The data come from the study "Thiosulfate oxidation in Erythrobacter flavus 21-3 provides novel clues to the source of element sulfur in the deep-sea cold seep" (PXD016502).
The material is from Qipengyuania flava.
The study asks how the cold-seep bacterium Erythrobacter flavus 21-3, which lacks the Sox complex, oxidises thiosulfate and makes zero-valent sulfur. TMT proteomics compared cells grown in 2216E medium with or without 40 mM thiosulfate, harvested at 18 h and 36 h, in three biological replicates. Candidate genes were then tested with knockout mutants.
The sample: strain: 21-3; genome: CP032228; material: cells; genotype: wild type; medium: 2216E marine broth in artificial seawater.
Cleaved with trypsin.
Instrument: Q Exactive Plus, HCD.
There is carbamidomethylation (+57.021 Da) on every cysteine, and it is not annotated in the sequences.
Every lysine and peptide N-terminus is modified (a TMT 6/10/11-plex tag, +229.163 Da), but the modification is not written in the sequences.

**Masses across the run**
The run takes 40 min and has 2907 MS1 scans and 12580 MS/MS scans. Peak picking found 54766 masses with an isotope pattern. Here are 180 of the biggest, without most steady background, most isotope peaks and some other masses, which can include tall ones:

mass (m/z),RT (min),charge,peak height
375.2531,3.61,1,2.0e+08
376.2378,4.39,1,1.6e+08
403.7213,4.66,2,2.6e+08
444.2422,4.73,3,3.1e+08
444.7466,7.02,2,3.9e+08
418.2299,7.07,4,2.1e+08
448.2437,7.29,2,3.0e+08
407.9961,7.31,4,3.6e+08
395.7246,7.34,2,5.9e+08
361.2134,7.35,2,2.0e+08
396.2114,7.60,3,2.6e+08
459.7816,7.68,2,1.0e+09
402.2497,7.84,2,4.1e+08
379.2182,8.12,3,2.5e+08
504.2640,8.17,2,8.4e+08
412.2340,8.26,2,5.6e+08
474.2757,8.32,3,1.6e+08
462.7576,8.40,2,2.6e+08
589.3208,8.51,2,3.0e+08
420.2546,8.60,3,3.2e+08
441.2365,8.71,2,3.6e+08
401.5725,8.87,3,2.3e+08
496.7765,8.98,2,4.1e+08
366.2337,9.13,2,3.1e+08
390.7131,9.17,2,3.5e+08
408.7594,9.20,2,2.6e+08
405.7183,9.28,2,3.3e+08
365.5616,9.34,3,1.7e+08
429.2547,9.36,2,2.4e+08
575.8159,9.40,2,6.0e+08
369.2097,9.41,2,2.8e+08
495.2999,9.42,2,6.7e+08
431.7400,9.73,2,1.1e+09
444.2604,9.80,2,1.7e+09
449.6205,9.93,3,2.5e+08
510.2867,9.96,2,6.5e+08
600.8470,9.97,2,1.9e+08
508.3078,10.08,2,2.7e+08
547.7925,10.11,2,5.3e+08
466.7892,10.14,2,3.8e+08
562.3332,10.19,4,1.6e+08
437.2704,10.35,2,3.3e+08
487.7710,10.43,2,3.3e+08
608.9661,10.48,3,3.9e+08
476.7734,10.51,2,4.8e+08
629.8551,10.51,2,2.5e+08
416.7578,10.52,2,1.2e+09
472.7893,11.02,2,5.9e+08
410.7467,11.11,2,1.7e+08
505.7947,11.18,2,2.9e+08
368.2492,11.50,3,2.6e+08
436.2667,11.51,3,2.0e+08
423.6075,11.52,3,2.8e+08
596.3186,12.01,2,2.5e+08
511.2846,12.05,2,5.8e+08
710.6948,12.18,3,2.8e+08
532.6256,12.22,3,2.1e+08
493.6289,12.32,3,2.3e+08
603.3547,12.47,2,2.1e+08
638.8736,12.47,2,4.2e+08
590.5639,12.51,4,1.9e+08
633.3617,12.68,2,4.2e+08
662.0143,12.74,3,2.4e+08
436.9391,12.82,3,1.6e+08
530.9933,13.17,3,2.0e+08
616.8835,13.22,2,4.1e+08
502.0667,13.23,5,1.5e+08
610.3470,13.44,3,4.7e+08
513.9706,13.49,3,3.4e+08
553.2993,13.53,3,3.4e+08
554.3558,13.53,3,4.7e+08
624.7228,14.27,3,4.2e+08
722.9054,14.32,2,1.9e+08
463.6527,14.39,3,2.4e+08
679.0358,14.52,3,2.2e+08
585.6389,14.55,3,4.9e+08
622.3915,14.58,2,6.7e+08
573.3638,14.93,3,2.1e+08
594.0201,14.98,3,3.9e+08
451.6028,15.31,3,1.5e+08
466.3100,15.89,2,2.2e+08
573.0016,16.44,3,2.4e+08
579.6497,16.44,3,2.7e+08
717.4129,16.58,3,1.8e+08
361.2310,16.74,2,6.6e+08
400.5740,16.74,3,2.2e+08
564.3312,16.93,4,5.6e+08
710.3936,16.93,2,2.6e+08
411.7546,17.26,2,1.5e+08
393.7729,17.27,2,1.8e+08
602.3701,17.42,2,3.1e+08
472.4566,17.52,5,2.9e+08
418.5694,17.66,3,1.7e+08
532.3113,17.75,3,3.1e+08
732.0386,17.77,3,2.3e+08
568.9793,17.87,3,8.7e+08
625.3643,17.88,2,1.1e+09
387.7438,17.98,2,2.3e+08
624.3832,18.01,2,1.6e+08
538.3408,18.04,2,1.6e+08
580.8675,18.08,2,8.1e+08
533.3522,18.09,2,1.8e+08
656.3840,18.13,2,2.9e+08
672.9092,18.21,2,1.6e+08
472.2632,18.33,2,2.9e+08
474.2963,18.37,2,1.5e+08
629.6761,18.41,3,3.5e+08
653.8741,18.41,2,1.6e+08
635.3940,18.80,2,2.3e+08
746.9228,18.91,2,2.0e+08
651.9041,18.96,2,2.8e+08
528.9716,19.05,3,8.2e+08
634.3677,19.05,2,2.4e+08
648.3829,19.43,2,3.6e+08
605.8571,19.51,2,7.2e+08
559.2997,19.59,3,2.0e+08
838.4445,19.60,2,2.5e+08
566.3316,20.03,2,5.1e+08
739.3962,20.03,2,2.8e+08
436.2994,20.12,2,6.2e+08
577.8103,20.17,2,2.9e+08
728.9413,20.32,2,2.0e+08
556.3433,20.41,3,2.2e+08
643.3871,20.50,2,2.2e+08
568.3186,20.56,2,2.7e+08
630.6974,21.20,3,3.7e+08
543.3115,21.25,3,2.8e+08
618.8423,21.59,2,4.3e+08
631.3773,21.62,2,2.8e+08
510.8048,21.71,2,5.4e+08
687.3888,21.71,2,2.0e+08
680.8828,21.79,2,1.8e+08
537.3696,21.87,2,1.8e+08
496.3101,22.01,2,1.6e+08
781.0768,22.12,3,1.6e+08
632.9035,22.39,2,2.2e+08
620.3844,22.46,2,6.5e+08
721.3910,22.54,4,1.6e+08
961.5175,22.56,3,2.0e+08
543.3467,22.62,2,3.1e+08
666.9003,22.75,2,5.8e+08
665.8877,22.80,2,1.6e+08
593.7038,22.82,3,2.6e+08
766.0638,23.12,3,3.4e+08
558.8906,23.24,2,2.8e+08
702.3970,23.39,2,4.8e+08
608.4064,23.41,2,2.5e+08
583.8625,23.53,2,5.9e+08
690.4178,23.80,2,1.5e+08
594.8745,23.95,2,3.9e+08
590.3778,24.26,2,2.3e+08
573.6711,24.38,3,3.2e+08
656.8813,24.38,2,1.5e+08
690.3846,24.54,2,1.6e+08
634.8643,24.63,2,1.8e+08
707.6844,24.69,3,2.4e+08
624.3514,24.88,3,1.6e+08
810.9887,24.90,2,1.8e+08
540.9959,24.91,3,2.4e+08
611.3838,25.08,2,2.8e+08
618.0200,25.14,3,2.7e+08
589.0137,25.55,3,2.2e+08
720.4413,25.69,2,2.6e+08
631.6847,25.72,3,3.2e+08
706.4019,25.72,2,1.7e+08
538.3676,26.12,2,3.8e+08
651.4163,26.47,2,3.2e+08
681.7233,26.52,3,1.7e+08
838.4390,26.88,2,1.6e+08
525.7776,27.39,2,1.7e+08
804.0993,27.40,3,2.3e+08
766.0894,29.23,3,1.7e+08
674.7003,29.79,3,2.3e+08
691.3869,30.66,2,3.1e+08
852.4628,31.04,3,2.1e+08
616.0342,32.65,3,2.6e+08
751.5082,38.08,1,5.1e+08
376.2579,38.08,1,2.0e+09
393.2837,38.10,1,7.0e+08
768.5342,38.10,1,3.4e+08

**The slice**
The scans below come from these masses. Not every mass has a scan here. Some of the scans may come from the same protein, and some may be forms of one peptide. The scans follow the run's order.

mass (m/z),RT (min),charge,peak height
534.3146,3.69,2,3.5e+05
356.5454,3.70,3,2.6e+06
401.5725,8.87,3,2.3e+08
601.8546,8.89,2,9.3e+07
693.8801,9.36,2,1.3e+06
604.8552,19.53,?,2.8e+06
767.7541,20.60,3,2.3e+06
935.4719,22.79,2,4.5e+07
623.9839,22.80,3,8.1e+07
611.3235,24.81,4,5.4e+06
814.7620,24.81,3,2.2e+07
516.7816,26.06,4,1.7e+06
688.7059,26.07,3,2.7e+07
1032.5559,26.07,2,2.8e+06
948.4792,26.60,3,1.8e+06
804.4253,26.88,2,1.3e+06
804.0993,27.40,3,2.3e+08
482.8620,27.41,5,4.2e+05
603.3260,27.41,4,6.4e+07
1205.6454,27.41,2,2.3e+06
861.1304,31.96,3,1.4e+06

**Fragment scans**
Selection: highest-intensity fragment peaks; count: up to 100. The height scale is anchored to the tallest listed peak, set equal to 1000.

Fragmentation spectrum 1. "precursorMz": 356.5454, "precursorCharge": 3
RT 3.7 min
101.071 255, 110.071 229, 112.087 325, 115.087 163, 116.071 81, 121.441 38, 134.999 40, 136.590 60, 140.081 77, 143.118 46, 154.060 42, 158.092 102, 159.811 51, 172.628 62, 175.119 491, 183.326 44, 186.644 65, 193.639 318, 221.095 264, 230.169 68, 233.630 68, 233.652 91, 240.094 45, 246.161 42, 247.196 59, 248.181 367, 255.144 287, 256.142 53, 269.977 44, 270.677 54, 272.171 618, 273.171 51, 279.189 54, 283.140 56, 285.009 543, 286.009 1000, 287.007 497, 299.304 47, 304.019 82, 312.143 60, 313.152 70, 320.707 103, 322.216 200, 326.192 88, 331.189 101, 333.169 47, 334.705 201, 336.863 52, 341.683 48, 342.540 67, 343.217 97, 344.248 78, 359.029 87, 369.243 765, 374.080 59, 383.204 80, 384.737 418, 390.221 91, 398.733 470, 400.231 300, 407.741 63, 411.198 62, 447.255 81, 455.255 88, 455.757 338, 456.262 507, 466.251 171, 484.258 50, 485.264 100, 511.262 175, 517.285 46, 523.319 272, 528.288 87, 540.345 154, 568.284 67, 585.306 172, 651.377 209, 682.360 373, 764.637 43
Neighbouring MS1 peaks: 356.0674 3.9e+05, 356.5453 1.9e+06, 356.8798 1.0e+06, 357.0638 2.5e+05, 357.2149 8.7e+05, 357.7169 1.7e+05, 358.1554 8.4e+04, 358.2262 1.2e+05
Best hit: RPGQQPR (almost certain)
Identified fragments: 101.071 -> immonium Q, 112.087 -> immonium R-NH3, 136.590 -> y2++, 158.092 -> y1-NH3+, 175.119 -> y1+, 193.639 -> b1++, 230.169 -> cleaved tag, 233.652 -> b2-NH3++, 255.144 -> y2-NH3+, 270.677 -> b3++, 272.171 -> y2+, 283.140 -> int PGQ, 326.192 -> b4-NH3++, 333.169 -> y6-NH3++, 334.705 -> b4++, 341.683 -> y6++, 383.204 -> y3-NH3+, 390.221 -> b5-NH3++, 398.733 -> b5++, 400.231 -> y3+, 411.198 -> int PGQQ, 447.255 -> b6++, 511.262 -> y4-NH3+, 523.319 -> b3-NH3+, 528.288 -> y4+, 540.345 -> b3+, 568.284 -> y5-NH3+, 585.306 -> y5+, 651.377 -> b4-NH3+, 682.360 -> y6+

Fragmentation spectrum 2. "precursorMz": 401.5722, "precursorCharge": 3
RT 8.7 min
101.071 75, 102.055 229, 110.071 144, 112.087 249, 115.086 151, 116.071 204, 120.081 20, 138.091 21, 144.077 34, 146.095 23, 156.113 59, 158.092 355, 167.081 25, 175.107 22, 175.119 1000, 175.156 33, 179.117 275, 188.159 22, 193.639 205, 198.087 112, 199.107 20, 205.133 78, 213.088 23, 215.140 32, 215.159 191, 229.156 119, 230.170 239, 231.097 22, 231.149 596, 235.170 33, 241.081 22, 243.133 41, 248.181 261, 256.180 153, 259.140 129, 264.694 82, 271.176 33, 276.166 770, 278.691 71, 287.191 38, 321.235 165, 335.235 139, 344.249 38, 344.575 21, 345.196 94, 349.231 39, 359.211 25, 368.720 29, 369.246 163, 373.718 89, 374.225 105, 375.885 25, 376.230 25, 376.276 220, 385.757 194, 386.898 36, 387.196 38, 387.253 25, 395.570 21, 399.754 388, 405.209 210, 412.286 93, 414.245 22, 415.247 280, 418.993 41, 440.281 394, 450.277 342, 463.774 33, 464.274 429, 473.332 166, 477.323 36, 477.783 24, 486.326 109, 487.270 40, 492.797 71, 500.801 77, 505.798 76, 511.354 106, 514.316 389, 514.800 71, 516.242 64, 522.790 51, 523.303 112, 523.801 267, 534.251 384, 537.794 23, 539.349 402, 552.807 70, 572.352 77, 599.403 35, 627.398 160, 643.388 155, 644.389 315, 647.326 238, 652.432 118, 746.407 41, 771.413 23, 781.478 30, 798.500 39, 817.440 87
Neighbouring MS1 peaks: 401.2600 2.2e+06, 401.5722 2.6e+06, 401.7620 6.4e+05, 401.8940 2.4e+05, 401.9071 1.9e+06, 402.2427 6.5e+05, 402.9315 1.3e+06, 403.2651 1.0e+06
Best hit: RAVLEETR (almost certain)
Identified fragments: 102.055 -> immonium E, 112.087 -> immonium R-NH3, 158.092 -> y1-NH3+, 175.119 -> y1+, 193.639 -> b1++, 213.088 -> int ET-H2O, 215.140 -> int LE-CO, 229.156 -> b2++, 230.170 -> cleaved tag, 231.097 -> int ET, 243.133 -> int LE, 259.140 -> y2-NH3+, 276.166 -> y2+, 278.691 -> b3++, 335.235 -> b4++, 387.196 -> y3-H2O+, 395.570 -> precursor-H2O+++, 399.754 -> b5++, 405.209 -> y3+, 440.281 -> b2-NH3+, 464.274 -> b6++, 505.798 -> b7-H2O++, 514.800 -> b7++, 516.242 -> y4-H2O+, 534.251 -> y4+, 539.349 -> b3-NH3+, 652.432 -> b4-NH3+, 746.407 -> y6+, 781.478 -> b5-NH3+, 798.500 -> b5+, 817.440 -> y7+

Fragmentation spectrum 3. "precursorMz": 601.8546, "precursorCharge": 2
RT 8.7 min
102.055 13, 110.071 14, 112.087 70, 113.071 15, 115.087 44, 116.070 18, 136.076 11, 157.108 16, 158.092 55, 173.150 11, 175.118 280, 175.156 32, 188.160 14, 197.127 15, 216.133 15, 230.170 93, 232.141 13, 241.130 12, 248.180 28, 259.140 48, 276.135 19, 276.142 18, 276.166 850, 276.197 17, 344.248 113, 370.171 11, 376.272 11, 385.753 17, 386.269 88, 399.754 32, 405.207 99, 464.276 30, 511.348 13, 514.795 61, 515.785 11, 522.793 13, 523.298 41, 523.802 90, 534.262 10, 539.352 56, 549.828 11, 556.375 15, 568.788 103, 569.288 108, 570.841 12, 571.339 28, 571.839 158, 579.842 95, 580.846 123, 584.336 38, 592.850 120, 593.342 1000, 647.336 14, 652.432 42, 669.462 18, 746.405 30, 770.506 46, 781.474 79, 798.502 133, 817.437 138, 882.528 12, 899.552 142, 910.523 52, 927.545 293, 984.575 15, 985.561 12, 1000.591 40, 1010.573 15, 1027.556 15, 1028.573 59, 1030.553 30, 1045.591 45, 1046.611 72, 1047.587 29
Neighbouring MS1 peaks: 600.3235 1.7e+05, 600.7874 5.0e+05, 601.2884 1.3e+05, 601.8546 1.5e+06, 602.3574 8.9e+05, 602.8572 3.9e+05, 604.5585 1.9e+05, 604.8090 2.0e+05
The same neutral mass as scan 2, in a different charge state and at about the same time. Recurring here: scan 2's b5++, b6++, b7++, y1+, y2+, y3+, y6+ and y7+.
Best hit: RAVLEETR (almost certain)
Identified fragments: 102.055 -> immonium E, 112.087 -> immonium R-NH3, 157.108 -> y1-H2O+, 158.092 -> y1-NH3+, 175.118 -> y1+, 230.170 -> cleaved tag, 259.140 -> y2-NH3+, 276.166 -> y2+, 386.269 -> b1+, 399.754 -> b5++, 405.207 -> y3+, 464.276 -> b6++, 514.795 -> b7++, 539.352 -> b3-NH3+, 556.375 -> b3+, 592.850 -> precursor-H2O++, 593.342 -> precursor-NH3++, 647.336 -> y5+, 652.432 -> b4-NH3+, 669.462 -> b4+, 746.405 -> y6+, 770.506 -> a5+, 781.474 -> b5-NH3+, 798.502 -> b5+, 817.437 -> y7+, 899.552 -> a6+, 910.523 -> b6-NH3+, 927.545 -> b6+, 1010.573 -> b7-H2O+

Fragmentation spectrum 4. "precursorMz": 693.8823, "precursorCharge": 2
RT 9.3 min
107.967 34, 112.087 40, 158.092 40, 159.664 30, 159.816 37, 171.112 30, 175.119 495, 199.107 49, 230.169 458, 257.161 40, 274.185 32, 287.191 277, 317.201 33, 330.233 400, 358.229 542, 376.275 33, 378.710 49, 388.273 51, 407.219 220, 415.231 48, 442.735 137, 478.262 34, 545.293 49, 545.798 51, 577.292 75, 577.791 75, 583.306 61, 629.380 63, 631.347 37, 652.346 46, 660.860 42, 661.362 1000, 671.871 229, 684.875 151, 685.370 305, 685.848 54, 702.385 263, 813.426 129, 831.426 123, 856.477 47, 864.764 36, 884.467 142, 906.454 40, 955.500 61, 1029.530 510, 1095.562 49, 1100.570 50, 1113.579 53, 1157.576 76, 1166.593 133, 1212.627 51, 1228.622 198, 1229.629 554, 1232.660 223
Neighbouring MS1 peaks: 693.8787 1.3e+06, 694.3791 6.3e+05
Best hit: GAPTEAGAAGTVR (almost certain)
Identified fragments: 112.087 -> immonium R-NH3, 158.092 -> y1-NH3+, 171.112 -> int PT-CO, 175.119 -> y1+, 199.107 -> int PT, 230.169 -> cleaved tag, 257.161 -> y2-NH3+, 274.185 -> y2+, 287.191 -> b1+, 330.233 -> a2+, 358.229 -> b2+, 407.219 -> y9-H2O++, 415.231 -> y4-NH3+, 631.347 -> y7+, 684.875 -> precursor-H2O++, 685.370 -> b5+, 702.385 -> y8+, 813.426 -> b7+, 831.426 -> y9+, 884.467 -> b8+, 955.500 -> b9+, 1029.530 -> y11+, 1095.562 -> b11-H2O+, 1100.570 -> y12+, 1113.579 -> b11+, 1212.627 -> b12+

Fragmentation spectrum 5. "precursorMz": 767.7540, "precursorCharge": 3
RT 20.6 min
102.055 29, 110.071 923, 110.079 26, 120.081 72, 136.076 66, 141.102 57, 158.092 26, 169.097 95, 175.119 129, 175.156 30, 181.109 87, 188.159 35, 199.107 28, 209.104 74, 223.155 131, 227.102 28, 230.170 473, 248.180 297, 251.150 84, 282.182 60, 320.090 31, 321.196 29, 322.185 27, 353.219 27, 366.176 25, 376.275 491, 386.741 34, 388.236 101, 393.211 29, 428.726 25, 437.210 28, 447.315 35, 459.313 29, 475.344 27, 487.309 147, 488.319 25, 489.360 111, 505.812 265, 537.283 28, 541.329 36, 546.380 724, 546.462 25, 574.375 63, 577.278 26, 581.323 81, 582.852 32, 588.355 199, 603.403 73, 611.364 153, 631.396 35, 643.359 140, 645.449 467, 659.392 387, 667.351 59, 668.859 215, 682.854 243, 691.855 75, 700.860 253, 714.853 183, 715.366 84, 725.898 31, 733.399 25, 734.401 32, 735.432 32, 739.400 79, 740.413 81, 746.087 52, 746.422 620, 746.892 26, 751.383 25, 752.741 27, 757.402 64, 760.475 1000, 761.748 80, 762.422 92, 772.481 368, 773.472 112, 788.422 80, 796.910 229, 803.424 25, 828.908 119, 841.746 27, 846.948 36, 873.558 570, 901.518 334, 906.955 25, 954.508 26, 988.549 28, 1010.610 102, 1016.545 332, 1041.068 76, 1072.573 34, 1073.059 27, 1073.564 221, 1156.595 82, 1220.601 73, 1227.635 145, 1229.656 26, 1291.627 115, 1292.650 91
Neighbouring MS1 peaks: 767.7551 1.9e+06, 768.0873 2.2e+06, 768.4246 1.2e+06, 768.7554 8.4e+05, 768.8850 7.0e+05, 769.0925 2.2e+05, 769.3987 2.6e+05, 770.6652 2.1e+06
Best hit: GTVTAIEN(+0.98)GM(+15.99)AHIDVGLK (almost certain)
Identified fragments: 102.055 -> immonium E, 110.071 -> immonium H, 181.109 -> int AH-CO, 209.104 -> int AH, 223.155 -> int HI-CO, 230.170 -> cleaved tag, 251.150 -> int HI, 320.090 -> int N(+0.98)GM(+15.99), 322.185 -> int AHI, 366.176 -> int HID, 376.275 -> y1+, 388.236 -> b2+, 437.210 -> int AHID, 459.313 -> a3+, 487.309 -> b3+, 489.360 -> y2+, 505.812 -> y7++, 541.329 -> y8++, 546.380 -> y3+, 588.355 -> b4+, 611.364 -> y10-CH4SO++, 631.396 -> a5+, 643.359 -> y10++, 645.449 -> y4+, 659.392 -> b5+, 714.853 -> b12++, 746.422 -> precursor-CH4SO+++, 760.475 -> y5+, 761.748 -> precursor-H2O+++, 772.481 -> b6+, 828.908 -> b14++, 873.558 -> y6+, 901.518 -> b7+, 906.955 -> b16++, 988.549 -> a8+, 1010.610 -> y7+, 1016.545 -> b8+, 1073.564 -> b9+, 1220.601 -> b10+, 1227.635 -> b11-CH4SO+, 1291.627 -> b11+

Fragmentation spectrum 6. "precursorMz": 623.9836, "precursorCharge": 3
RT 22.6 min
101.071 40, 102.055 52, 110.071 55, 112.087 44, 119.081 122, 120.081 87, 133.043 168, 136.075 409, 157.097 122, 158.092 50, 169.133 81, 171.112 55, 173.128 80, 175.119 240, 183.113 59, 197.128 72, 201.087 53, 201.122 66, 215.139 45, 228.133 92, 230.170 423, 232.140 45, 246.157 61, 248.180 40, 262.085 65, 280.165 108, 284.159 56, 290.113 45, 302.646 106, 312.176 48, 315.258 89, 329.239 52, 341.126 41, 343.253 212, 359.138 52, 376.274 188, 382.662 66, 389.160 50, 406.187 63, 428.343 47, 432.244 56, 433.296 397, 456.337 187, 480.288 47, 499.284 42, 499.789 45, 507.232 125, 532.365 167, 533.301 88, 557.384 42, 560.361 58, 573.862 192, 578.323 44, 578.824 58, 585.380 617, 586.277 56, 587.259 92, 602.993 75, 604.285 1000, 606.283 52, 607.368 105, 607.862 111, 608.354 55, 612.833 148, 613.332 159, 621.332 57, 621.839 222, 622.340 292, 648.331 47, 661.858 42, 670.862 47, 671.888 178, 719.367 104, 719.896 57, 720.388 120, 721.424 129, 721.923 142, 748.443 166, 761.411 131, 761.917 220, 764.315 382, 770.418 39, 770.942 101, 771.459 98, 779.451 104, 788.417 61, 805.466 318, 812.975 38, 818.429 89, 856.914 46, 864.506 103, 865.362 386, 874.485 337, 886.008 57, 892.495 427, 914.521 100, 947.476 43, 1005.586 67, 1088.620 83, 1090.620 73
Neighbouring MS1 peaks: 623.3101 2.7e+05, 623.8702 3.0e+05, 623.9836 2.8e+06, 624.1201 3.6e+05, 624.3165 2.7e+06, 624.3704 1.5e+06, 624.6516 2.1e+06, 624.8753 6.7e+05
Best hit: LIEYGSLTCPTCAR (almost certain)
Identified fragments: 102.055 -> immonium E, 112.087 -> immonium R-NH3, 133.043 -> immonium C(cam), 136.075 -> immonium Y, 158.092 -> y1-NH3+, 173.128 -> int SL-CO, 175.119 -> y1+, 183.113 -> int SL-H2O, 197.128 -> int LT-H2O, 201.122 -> int SL, 215.139 -> int LT, 230.170 -> cleaved tag, 246.157 -> y2+, 262.085 -> int TC, 302.646 -> y5++, 315.258 -> a1+, 341.126 -> int TCP-H2O, 343.253 -> b1+, 359.138 -> int TCP, 382.662 -> y6++, 389.160 -> y3-NH3+, 406.187 -> y3+, 428.343 -> a2+, 456.337 -> b2+, 507.232 -> y4+, 557.384 -> a3+, 585.380 -> b3+, 586.277 -> y5-H2O+, 587.259 -> y5-NH3+, 604.285 -> y5+, 748.443 -> b4+, 764.315 -> y6+, 805.466 -> b5+, 864.506 -> a6+, 865.362 -> y7+, 874.485 -> b6-H2O+, 892.495 -> b6+, 1005.586 -> b7+, 1088.620 -> b8-H2O+

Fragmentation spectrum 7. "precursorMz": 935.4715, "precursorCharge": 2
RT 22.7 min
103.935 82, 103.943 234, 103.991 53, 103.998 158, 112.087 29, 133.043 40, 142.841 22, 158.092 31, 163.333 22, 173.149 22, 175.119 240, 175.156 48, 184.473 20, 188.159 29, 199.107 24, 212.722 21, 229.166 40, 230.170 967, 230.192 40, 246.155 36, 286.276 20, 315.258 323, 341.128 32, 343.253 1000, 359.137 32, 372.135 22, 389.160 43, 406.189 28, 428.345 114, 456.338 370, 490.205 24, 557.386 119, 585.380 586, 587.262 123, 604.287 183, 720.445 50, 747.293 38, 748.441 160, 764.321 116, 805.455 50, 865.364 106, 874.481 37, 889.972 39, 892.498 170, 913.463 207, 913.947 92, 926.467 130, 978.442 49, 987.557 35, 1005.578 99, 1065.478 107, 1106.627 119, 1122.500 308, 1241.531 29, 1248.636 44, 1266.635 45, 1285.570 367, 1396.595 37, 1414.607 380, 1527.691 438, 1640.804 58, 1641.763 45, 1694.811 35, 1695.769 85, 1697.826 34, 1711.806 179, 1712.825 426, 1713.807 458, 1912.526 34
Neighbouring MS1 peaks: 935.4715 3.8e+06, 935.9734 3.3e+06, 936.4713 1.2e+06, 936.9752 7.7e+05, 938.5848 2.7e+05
The same neutral mass as scan 6, at another charge and at about the same time. Recurring here: scan 6's b6+, b7+, y1+, y2+, y3+, y5+, y6+ and y7+.
Best hit: LIEYGSLTCPTCAR (almost certain)
Identified fragments: 112.087 -> immonium R-NH3, 133.043 -> immonium C(cam), 158.092 -> y1-NH3+, 175.119 -> y1+, 199.107 -> int PT, 230.170 -> cleaved tag, 246.155 -> y2+, 315.258 -> a1+, 341.128 -> int TCP-H2O, 343.253 -> b1+, 359.137 -> int TCP, 389.160 -> y3-NH3+, 406.189 -> y3+, 428.345 -> a2+, 456.338 -> b2+, 490.205 -> y4-NH3+, 557.386 -> a3+, 585.380 -> b3+, 587.262 -> y5-NH3+, 604.287 -> y5+, 720.445 -> a4+, 747.293 -> y6-NH3+, 748.441 -> b4+, 764.321 -> y6+, 805.455 -> b5+, 865.364 -> y7+, 874.481 -> b6-H2O+, 892.498 -> b6+, 926.467 -> precursor-H2O++, 978.442 -> y8+, 987.557 -> b7-H2O+, 1005.578 -> b7+, 1065.478 -> y9+, 1106.627 -> b8+, 1122.500 -> y10+, 1248.636 -> b9-H2O+, 1285.570 -> y11+, 1396.595 -> y12-H2O+, 1414.607 -> y12+, 1527.691 -> y13+

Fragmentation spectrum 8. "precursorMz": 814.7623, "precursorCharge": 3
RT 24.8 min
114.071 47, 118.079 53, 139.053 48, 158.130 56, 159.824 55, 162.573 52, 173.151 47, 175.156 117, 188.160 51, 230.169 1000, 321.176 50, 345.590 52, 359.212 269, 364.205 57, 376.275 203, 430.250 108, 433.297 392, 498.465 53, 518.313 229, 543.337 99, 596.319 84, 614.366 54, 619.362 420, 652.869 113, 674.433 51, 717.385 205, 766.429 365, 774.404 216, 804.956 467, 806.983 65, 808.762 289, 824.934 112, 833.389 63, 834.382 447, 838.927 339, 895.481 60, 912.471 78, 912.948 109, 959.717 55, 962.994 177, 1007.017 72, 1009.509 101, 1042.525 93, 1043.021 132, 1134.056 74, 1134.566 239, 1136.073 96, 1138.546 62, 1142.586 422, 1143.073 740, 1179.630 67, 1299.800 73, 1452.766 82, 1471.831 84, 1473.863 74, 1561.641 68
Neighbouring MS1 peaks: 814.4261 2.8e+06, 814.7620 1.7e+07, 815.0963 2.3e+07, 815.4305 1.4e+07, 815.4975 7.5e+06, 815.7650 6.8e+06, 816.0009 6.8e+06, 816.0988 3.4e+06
Best hit: EAAW(+31.99)DKLENEFGEGK (highly likely)
Identified fragments: 230.169 -> cleaved tag, 359.212 -> b1+, 376.275 -> y1+, 430.250 -> b2+, 433.297 -> y2+, 596.319 -> b6++, 619.362 -> y4+, 652.869 -> b7++, 717.385 -> b8++, 766.429 -> y5+, 774.404 -> b9++, 804.956 -> y10++, 808.762 -> precursor-H2O+++, 834.382 -> b5+, 838.927 -> b10++, 895.481 -> y6+, 912.471 -> b11++, 962.994 -> y12-NH3++, 1007.017 -> y13++, 1009.509 -> y7+, 1042.525 -> y14++, 1043.021 -> y14++ isotope, 1138.546 -> y8+

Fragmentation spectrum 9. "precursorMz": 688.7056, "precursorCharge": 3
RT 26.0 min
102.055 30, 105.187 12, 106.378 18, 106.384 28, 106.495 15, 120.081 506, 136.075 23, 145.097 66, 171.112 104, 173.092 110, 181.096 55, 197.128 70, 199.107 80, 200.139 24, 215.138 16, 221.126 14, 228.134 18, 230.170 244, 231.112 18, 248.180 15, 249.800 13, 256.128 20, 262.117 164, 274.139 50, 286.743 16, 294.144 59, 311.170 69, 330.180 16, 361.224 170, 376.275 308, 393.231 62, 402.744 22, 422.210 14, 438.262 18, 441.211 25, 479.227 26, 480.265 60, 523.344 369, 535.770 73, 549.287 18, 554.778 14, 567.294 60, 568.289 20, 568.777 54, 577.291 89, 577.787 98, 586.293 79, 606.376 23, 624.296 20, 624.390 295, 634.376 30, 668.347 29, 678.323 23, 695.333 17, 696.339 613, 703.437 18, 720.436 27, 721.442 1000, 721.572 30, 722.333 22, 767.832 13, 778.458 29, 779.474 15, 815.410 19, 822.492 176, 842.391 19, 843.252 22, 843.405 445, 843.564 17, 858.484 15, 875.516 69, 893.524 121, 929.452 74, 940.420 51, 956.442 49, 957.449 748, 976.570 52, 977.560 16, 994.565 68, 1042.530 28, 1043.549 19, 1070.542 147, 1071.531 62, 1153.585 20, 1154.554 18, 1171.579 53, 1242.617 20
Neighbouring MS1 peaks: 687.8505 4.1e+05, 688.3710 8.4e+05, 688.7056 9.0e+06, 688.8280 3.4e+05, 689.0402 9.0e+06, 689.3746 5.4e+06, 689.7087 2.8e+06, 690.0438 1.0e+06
Best hit: YSSEFNITATPTFK (almost certain)
Identified fragments: 102.055 -> immonium E, 120.081 -> immonium F, 136.075 -> immonium Y, 145.097 -> int TA-CO, 171.112 -> int TP-CO, 173.092 -> int TA, 181.096 -> int TP-H2O, 197.128 -> int IT-H2O, 199.107 -> int TP, 200.139 -> int NI-CO, 215.138 -> int IT, 228.134 -> int NI, 230.170 -> cleaved tag, 256.128 -> int TAT-H2O, 262.117 -> int FN, 274.139 -> int TAT, 361.224 -> y4++, 376.275 -> y1+, 393.231 -> b1+, 402.744 -> y5-H2O++, 438.262 -> y6-H2O++, 480.265 -> b2+, 523.344 -> y2+, 549.287 -> b3-H2O+, 567.294 -> b3+, 606.376 -> y3-H2O+, 624.390 -> y3+, 668.347 -> a4+, 678.323 -> b4-H2O+, 696.339 -> b4+, 703.437 -> y4-H2O+, 721.442 -> y4+, 815.410 -> a5+, 822.492 -> y5+, 843.405 -> b5+, 875.516 -> y6-H2O+, 893.524 -> y6+, 929.452 -> a6+, 940.420 -> b6-NH3+, 957.449 -> b6+, 976.570 -> y7-H2O+, 1070.542 -> b7+, 1154.554 -> b8-NH3+, 1171.579 -> b8+, 1242.617 -> b9+

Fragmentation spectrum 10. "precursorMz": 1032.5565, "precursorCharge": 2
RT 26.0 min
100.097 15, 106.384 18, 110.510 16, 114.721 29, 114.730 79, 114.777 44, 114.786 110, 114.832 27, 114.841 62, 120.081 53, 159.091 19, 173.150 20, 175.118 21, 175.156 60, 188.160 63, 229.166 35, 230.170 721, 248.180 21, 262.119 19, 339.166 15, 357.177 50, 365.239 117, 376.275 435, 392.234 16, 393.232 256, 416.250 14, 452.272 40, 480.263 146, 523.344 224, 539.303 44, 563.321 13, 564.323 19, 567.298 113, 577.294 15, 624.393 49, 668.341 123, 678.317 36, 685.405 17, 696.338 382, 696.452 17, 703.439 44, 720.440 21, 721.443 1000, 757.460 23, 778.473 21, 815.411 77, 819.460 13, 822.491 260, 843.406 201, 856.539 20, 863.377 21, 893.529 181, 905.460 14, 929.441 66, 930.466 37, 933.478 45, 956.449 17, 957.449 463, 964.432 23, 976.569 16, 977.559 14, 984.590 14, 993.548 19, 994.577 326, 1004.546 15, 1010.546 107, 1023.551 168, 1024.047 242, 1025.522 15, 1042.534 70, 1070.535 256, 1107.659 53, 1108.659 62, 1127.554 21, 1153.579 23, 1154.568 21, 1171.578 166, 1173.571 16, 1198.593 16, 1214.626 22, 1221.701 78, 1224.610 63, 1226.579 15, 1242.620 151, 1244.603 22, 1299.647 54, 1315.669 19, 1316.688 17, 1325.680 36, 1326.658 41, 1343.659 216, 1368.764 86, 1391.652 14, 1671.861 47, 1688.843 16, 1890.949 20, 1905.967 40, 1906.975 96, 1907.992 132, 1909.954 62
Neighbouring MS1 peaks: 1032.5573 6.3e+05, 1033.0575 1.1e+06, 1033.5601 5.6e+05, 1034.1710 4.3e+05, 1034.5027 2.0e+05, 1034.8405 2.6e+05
Same neutral mass as scan 9, at another charge and at about the same time. Shared peaks include scan 9's b8+, b9+, y1+, y2+, y3+, y4+, y5+ and y6+.
Best hit: YSSEFNITATPTFK (almost certain)
Identified fragments: 120.081 -> immonium F, 230.170 -> cleaved tag, 262.119 -> int FN, 365.239 -> a1+, 376.275 -> y1+, 393.232 -> b1+, 452.272 -> a2+, 480.263 -> b2+, 523.344 -> y2+, 539.303 -> a3+, 567.298 -> b3+, 624.393 -> y3+, 668.341 -> a4+, 696.338 -> b4+, 703.439 -> y4-H2O+, 721.443 -> y4+, 815.411 -> a5+, 822.491 -> y5+, 843.406 -> b5+, 893.529 -> y6+, 957.449 -> b6+, 976.569 -> y7-H2O+, 977.559 -> y7-NH3+, 994.577 -> y7+, 1023.551 -> precursor-H2O++, 1024.047 -> precursor-NH3++, 1042.534 -> a7+, 1070.535 -> b7+, 1107.659 -> y8+, 1108.659 -> y8+ isotope, 1153.579 -> b8-H2O+, 1154.568 -> b8-NH3+, 1171.578 -> b8+, 1214.626 -> a9+, 1221.701 -> y9+, 1224.610 -> b9-H2O+, 1242.620 -> b9+, 1315.669 -> a10+, 1343.659 -> b10+, 1368.764 -> y10+, 1671.861 -> y13+, 1688.843 -> b13+

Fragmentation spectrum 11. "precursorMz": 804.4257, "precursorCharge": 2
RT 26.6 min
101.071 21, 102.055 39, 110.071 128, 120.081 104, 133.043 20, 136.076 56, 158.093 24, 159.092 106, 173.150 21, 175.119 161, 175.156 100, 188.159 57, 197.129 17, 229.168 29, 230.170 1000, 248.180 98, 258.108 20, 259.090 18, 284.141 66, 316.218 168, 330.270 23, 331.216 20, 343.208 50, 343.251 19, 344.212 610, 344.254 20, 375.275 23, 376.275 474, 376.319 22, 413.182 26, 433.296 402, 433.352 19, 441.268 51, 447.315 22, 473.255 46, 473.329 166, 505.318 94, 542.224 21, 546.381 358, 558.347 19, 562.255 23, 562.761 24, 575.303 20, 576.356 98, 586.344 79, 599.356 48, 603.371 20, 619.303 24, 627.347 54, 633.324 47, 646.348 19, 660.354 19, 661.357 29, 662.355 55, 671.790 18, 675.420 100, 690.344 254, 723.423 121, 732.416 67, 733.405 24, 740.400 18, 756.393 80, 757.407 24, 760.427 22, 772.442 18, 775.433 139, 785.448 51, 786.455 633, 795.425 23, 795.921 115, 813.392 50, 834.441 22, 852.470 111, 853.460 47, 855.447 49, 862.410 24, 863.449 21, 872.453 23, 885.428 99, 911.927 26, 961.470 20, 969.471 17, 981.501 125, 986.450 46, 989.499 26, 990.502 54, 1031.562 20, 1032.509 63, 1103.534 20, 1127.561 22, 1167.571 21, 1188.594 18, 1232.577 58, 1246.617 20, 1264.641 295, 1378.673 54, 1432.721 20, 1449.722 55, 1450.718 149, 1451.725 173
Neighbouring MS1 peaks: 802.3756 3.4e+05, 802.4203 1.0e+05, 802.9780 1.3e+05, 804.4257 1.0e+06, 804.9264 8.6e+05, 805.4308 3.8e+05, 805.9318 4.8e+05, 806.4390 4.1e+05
Best hit: NPWEEFAEK (almost certain)
Identified fragments: 102.055 -> immonium E, 120.081 -> immonium F, 159.092 -> immonium W, 230.170 -> cleaved tag, 316.218 -> a1+, 344.212 -> b1+, 376.275 -> y1+, 413.182 -> int PWE, 441.268 -> b2+, 505.318 -> y2+, 542.224 -> int PWEE, 558.347 -> y3-H2O+, 576.356 -> y3+, 599.356 -> a3+, 627.347 -> b3+, 723.423 -> y4+, 756.393 -> b4+, 795.425 -> precursor-H2O++, 795.921 -> precursor-NH3++, 852.470 -> y5+, 885.428 -> b5+, 981.501 -> y6+, 1032.509 -> b6+, 1103.534 -> b7+, 1232.577 -> b8+, 1246.617 -> y8-H2O+, 1264.641 -> y8+

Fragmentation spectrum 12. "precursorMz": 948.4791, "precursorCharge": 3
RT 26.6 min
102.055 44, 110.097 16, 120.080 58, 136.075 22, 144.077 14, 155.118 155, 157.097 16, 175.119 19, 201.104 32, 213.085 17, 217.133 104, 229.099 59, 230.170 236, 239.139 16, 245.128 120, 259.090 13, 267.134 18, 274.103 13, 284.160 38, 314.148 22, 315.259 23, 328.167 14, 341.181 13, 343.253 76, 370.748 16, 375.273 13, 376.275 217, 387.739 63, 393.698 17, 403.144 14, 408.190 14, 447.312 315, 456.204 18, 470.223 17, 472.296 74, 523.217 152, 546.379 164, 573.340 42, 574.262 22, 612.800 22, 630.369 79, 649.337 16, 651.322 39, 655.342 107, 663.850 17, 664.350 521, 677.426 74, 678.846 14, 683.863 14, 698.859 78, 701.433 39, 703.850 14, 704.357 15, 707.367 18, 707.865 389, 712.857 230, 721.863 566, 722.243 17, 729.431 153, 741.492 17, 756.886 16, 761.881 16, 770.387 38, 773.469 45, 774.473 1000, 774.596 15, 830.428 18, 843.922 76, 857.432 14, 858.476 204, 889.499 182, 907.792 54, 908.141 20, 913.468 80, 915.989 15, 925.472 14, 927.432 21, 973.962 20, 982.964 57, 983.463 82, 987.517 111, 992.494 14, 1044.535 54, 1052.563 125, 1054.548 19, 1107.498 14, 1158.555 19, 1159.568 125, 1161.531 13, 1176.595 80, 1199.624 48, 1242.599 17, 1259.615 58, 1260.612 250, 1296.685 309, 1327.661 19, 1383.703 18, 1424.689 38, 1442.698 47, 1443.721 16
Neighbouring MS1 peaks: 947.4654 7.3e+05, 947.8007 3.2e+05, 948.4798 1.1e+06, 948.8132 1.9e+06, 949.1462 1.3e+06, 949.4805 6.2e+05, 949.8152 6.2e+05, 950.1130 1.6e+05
Best hit: not identified

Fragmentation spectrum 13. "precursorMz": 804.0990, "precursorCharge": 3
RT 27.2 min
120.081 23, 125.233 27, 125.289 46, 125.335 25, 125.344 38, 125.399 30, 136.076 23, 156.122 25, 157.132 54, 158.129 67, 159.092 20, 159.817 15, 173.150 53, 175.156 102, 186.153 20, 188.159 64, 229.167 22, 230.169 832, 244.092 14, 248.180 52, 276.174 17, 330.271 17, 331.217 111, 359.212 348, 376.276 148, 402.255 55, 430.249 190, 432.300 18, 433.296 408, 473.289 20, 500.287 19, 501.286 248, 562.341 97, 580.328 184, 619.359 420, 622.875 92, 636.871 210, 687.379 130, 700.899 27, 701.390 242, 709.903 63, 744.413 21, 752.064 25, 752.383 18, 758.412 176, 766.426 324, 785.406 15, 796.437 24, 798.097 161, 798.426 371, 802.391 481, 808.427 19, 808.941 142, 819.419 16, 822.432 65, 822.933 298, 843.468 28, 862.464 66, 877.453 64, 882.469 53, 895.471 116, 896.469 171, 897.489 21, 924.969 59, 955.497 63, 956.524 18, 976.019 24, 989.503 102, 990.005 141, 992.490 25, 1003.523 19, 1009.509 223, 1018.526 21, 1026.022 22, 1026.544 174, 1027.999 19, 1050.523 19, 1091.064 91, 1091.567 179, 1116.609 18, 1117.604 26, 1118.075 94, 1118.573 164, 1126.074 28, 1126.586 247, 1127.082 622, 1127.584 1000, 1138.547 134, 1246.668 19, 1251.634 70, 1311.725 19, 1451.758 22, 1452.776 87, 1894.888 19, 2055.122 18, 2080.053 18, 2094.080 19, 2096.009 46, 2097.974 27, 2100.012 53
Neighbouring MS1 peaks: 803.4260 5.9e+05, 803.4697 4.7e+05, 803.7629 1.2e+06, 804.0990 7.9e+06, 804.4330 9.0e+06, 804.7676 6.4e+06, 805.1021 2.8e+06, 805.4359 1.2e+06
Compared with scan 8, the neutral mass is about 31.99 Da lighter. Recurring here: that scan's b2+, y1+, y2+, y4+, y5+, y6+, y7+ and y8+. Shifted by that mass, divided by the ion's charge: scan 8's b5+ to 802.391, b6++ to 580.328, b7++ to 636.871, b8++ to 701.390, b9++ to 758.412.
Best hit: EAAWDKLENEFGEGK (almost certain)
Identified fragments: 120.081 -> immonium F, 159.092 -> immonium W, 230.169 -> cleaved tag, 244.092 -> int EN, 331.217 -> a1+, 359.212 -> b1+, 376.276 -> y1+, 402.255 -> a2+, 430.249 -> b2+, 433.296 -> y2+, 473.289 -> a3+, 501.286 -> b3+, 562.341 -> y3+, 580.328 -> b6++, 619.359 -> y4+, 636.871 -> b7++, 701.390 -> b8++, 758.412 -> b9++, 766.426 -> y5+, 796.437 -> y10-NH3++, 798.097 -> precursor-H2O+++, 798.426 -> precursor-NH3+++, 802.391 -> b5+, 822.933 -> b10++, 862.464 -> y11++, 877.453 -> y6-H2O+, 895.471 -> y6+, 896.469 -> b11++, 924.969 -> b12++, 955.497 -> y12++, 989.503 -> b13++, 990.005 -> b13++ isotope, 992.490 -> y7-NH3+, 1009.509 -> y7+, 1026.544 -> y14++, 1138.547 -> y8+, 1251.634 -> y9+

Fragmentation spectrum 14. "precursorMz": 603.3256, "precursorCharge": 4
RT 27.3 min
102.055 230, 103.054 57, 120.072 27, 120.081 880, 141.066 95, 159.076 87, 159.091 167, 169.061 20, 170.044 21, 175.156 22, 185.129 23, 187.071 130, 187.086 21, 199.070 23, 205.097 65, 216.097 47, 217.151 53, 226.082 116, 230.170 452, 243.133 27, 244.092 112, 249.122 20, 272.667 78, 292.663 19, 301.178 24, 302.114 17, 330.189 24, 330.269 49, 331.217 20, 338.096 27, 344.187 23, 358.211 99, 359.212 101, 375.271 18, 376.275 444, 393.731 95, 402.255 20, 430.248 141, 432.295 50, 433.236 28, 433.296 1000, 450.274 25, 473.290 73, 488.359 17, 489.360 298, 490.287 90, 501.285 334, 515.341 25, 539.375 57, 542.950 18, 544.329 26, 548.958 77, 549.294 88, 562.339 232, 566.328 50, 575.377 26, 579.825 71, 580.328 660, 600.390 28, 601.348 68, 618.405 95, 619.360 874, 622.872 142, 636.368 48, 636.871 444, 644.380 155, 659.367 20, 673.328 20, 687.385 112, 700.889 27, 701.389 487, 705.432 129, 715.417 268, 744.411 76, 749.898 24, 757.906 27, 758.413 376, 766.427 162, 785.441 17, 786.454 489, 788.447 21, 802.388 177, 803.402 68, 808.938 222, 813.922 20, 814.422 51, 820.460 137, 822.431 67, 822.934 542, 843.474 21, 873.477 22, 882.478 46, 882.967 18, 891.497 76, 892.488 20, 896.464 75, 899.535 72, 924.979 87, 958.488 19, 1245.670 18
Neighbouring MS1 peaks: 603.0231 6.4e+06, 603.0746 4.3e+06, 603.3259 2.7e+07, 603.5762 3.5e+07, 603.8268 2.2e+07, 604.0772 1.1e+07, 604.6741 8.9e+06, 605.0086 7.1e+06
The same neutral mass as scan 13, at another charge and at about the same time. The peaks in common include that scan's b10++, b11++, b12++, y1+, y2+, y3+, y4+ and y5+.
Best hit: EAAWDKLENEFGEGK (almost certain)
Identified fragments: 102.055 -> immonium E, 120.081 -> immonium F, 159.076 -> int GE-CO, 159.091 -> immonium W, 169.061 -> int GE-H2O, 187.071 -> int GE, 205.097 -> int FG, 216.097 -> int EN-CO, 217.151 -> y2++, 226.082 -> int EN-H2O, 230.170 -> cleaved tag, 243.133 -> int LE, 244.092 -> int EN, 272.667 -> y3-H2O++, 301.178 -> y4-H2O++, 302.114 -> int WD, 331.217 -> a1+, 359.212 -> b1+, 376.275 -> y1+, 402.255 -> a2+, 430.248 -> b2+, 433.296 -> y2+, 473.290 -> a3+, 501.285 -> b3+, 544.329 -> y3-H2O+, 562.339 -> y3+, 580.328 -> b6++, 600.390 -> int KLE, 601.348 -> y4-H2O+, 619.360 -> y4+, 636.871 -> b7++, 659.367 -> int WDK, 701.389 -> b8++, 715.417 -> int DKLE, 749.898 -> b9-NH3++, 758.413 -> b9++, 766.427 -> y5+, 802.388 -> b5+, 813.922 -> b10-H2O++, 814.422 -> b10-NH3++, 822.934 -> b10++, 896.464 -> b11++, 924.979 -> b12++

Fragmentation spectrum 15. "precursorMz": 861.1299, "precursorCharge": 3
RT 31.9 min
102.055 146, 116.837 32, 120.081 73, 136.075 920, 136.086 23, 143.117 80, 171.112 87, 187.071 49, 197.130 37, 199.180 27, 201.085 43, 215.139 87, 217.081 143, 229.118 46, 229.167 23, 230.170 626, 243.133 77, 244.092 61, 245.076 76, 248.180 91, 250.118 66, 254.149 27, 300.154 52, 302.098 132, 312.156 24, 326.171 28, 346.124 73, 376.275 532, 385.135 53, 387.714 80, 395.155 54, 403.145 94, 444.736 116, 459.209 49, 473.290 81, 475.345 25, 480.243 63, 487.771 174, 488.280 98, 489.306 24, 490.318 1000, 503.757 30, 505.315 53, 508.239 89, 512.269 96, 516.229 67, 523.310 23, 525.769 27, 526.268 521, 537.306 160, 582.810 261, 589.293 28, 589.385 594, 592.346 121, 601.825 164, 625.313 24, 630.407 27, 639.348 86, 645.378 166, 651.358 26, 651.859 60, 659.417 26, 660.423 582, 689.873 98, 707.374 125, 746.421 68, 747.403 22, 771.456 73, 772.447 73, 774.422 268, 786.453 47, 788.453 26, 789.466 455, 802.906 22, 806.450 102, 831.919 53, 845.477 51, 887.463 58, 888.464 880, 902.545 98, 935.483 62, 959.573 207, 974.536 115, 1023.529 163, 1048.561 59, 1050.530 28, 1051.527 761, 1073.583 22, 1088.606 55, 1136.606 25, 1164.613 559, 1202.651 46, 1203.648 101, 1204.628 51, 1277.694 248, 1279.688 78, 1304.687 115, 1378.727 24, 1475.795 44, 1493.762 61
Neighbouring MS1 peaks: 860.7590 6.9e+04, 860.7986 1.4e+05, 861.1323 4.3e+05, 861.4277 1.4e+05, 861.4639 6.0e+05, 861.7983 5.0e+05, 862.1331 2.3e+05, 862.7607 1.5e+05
Best hit: IVSTSQEVEVMVLEVDSEK picked at isotope +2 (highly likely)
Identified fragments: 102.055 -> immonium E, 230.170 -> cleaved tag, 376.275 -> y1+, 505.315 -> y2+, 592.346 -> y3+, 630.407 -> b4+, 707.374 -> y4+, 806.450 -> y5+, 845.477 -> b6+, 935.483 -> y6+, 974.536 -> b7+, 1048.561 -> y7+, 1202.651 -> b9+, 1203.648 -> b9+ isotope

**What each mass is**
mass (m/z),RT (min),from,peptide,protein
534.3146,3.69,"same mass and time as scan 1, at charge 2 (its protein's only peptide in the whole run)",RPGQQPR,Uncharacterized protein (A0A3T1CEL0) (rests on one peptide)
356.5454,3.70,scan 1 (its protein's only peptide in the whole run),RPGQQPR,Uncharacterized protein (A0A3T1CEL0) (rests on one peptide)
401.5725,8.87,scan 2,RAVLEETR,30S ribosomal protein S1 (A0A222ETR1)
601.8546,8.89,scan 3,RAVLEETR,30S ribosomal protein S1 (A0A222ETR1)
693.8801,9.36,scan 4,GAPTEAGAAGTVR,30S ribosomal protein S1 (A0A222ETR1)
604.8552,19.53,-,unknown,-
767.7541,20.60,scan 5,GTVTAIEN(+0.98)GM(+15.99)AHIDVGLK,30S ribosomal protein S1 (A0A222ETR1)
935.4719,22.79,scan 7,LIEYGSLTCPTCAR,Protein-disulfide isomerase (A0A5P6NDY9)
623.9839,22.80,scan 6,LIEYGSLTCPTCAR,Protein-disulfide isomerase (A0A5P6NDY9)
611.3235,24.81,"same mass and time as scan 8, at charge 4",EAAW(+31.99)DKLENEFGEGK,30S ribosomal protein S1 (A0A222ETR1)
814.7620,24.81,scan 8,EAAW(+31.99)DKLENEFGEGK,30S ribosomal protein S1 (A0A222ETR1)
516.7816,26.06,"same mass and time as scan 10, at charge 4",YSSEFNITATPTFK,Protein-disulfide isomerase (A0A5P6NDY9)
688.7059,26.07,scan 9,YSSEFNITATPTFK,Protein-disulfide isomerase (A0A5P6NDY9)
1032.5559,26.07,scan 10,YSSEFNITATPTFK,Protein-disulfide isomerase (A0A5P6NDY9)
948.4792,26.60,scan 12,unknown,-
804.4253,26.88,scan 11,NPWEEFAEK,30S ribosomal protein S1 (A0A222ETR1)
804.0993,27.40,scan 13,EAAWDKLENEFGEGK,30S ribosomal protein S1 (A0A222ETR1)
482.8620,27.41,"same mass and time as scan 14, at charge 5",EAAWDKLENEFGEGK,30S ribosomal protein S1 (A0A222ETR1)
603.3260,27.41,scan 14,EAAWDKLENEFGEGK,30S ribosomal protein S1 (A0A222ETR1)
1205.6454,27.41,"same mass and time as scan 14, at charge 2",EAAWDKLENEFGEGK,30S ribosomal protein S1 (A0A222ETR1)
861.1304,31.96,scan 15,IVSTSQEVEVMVLEVDSEK picked at isotope +2,30S ribosomal protein S1 (A0A222ETR1)

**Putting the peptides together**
- Scans 2, 3, 4, 5, 8, 11, 13, 14 and 15: 6 peptides of 30S ribosomal protein S1 (D0Y83_12225, A0A222ETR1, Qipengyuania flava). These scans cover residues 35-52, 101-115, 180-187, 330-348, 361-369 and 448-460 of its 567 residues.
- Scans 6, 7, 9 and 10: 2 peptides of Protein-disulfide isomerase (D0Y83_13485, A0A5P6NDY9, Qipengyuania flava). These scans cover residues 69-82 and 209-222 of its 246 residues.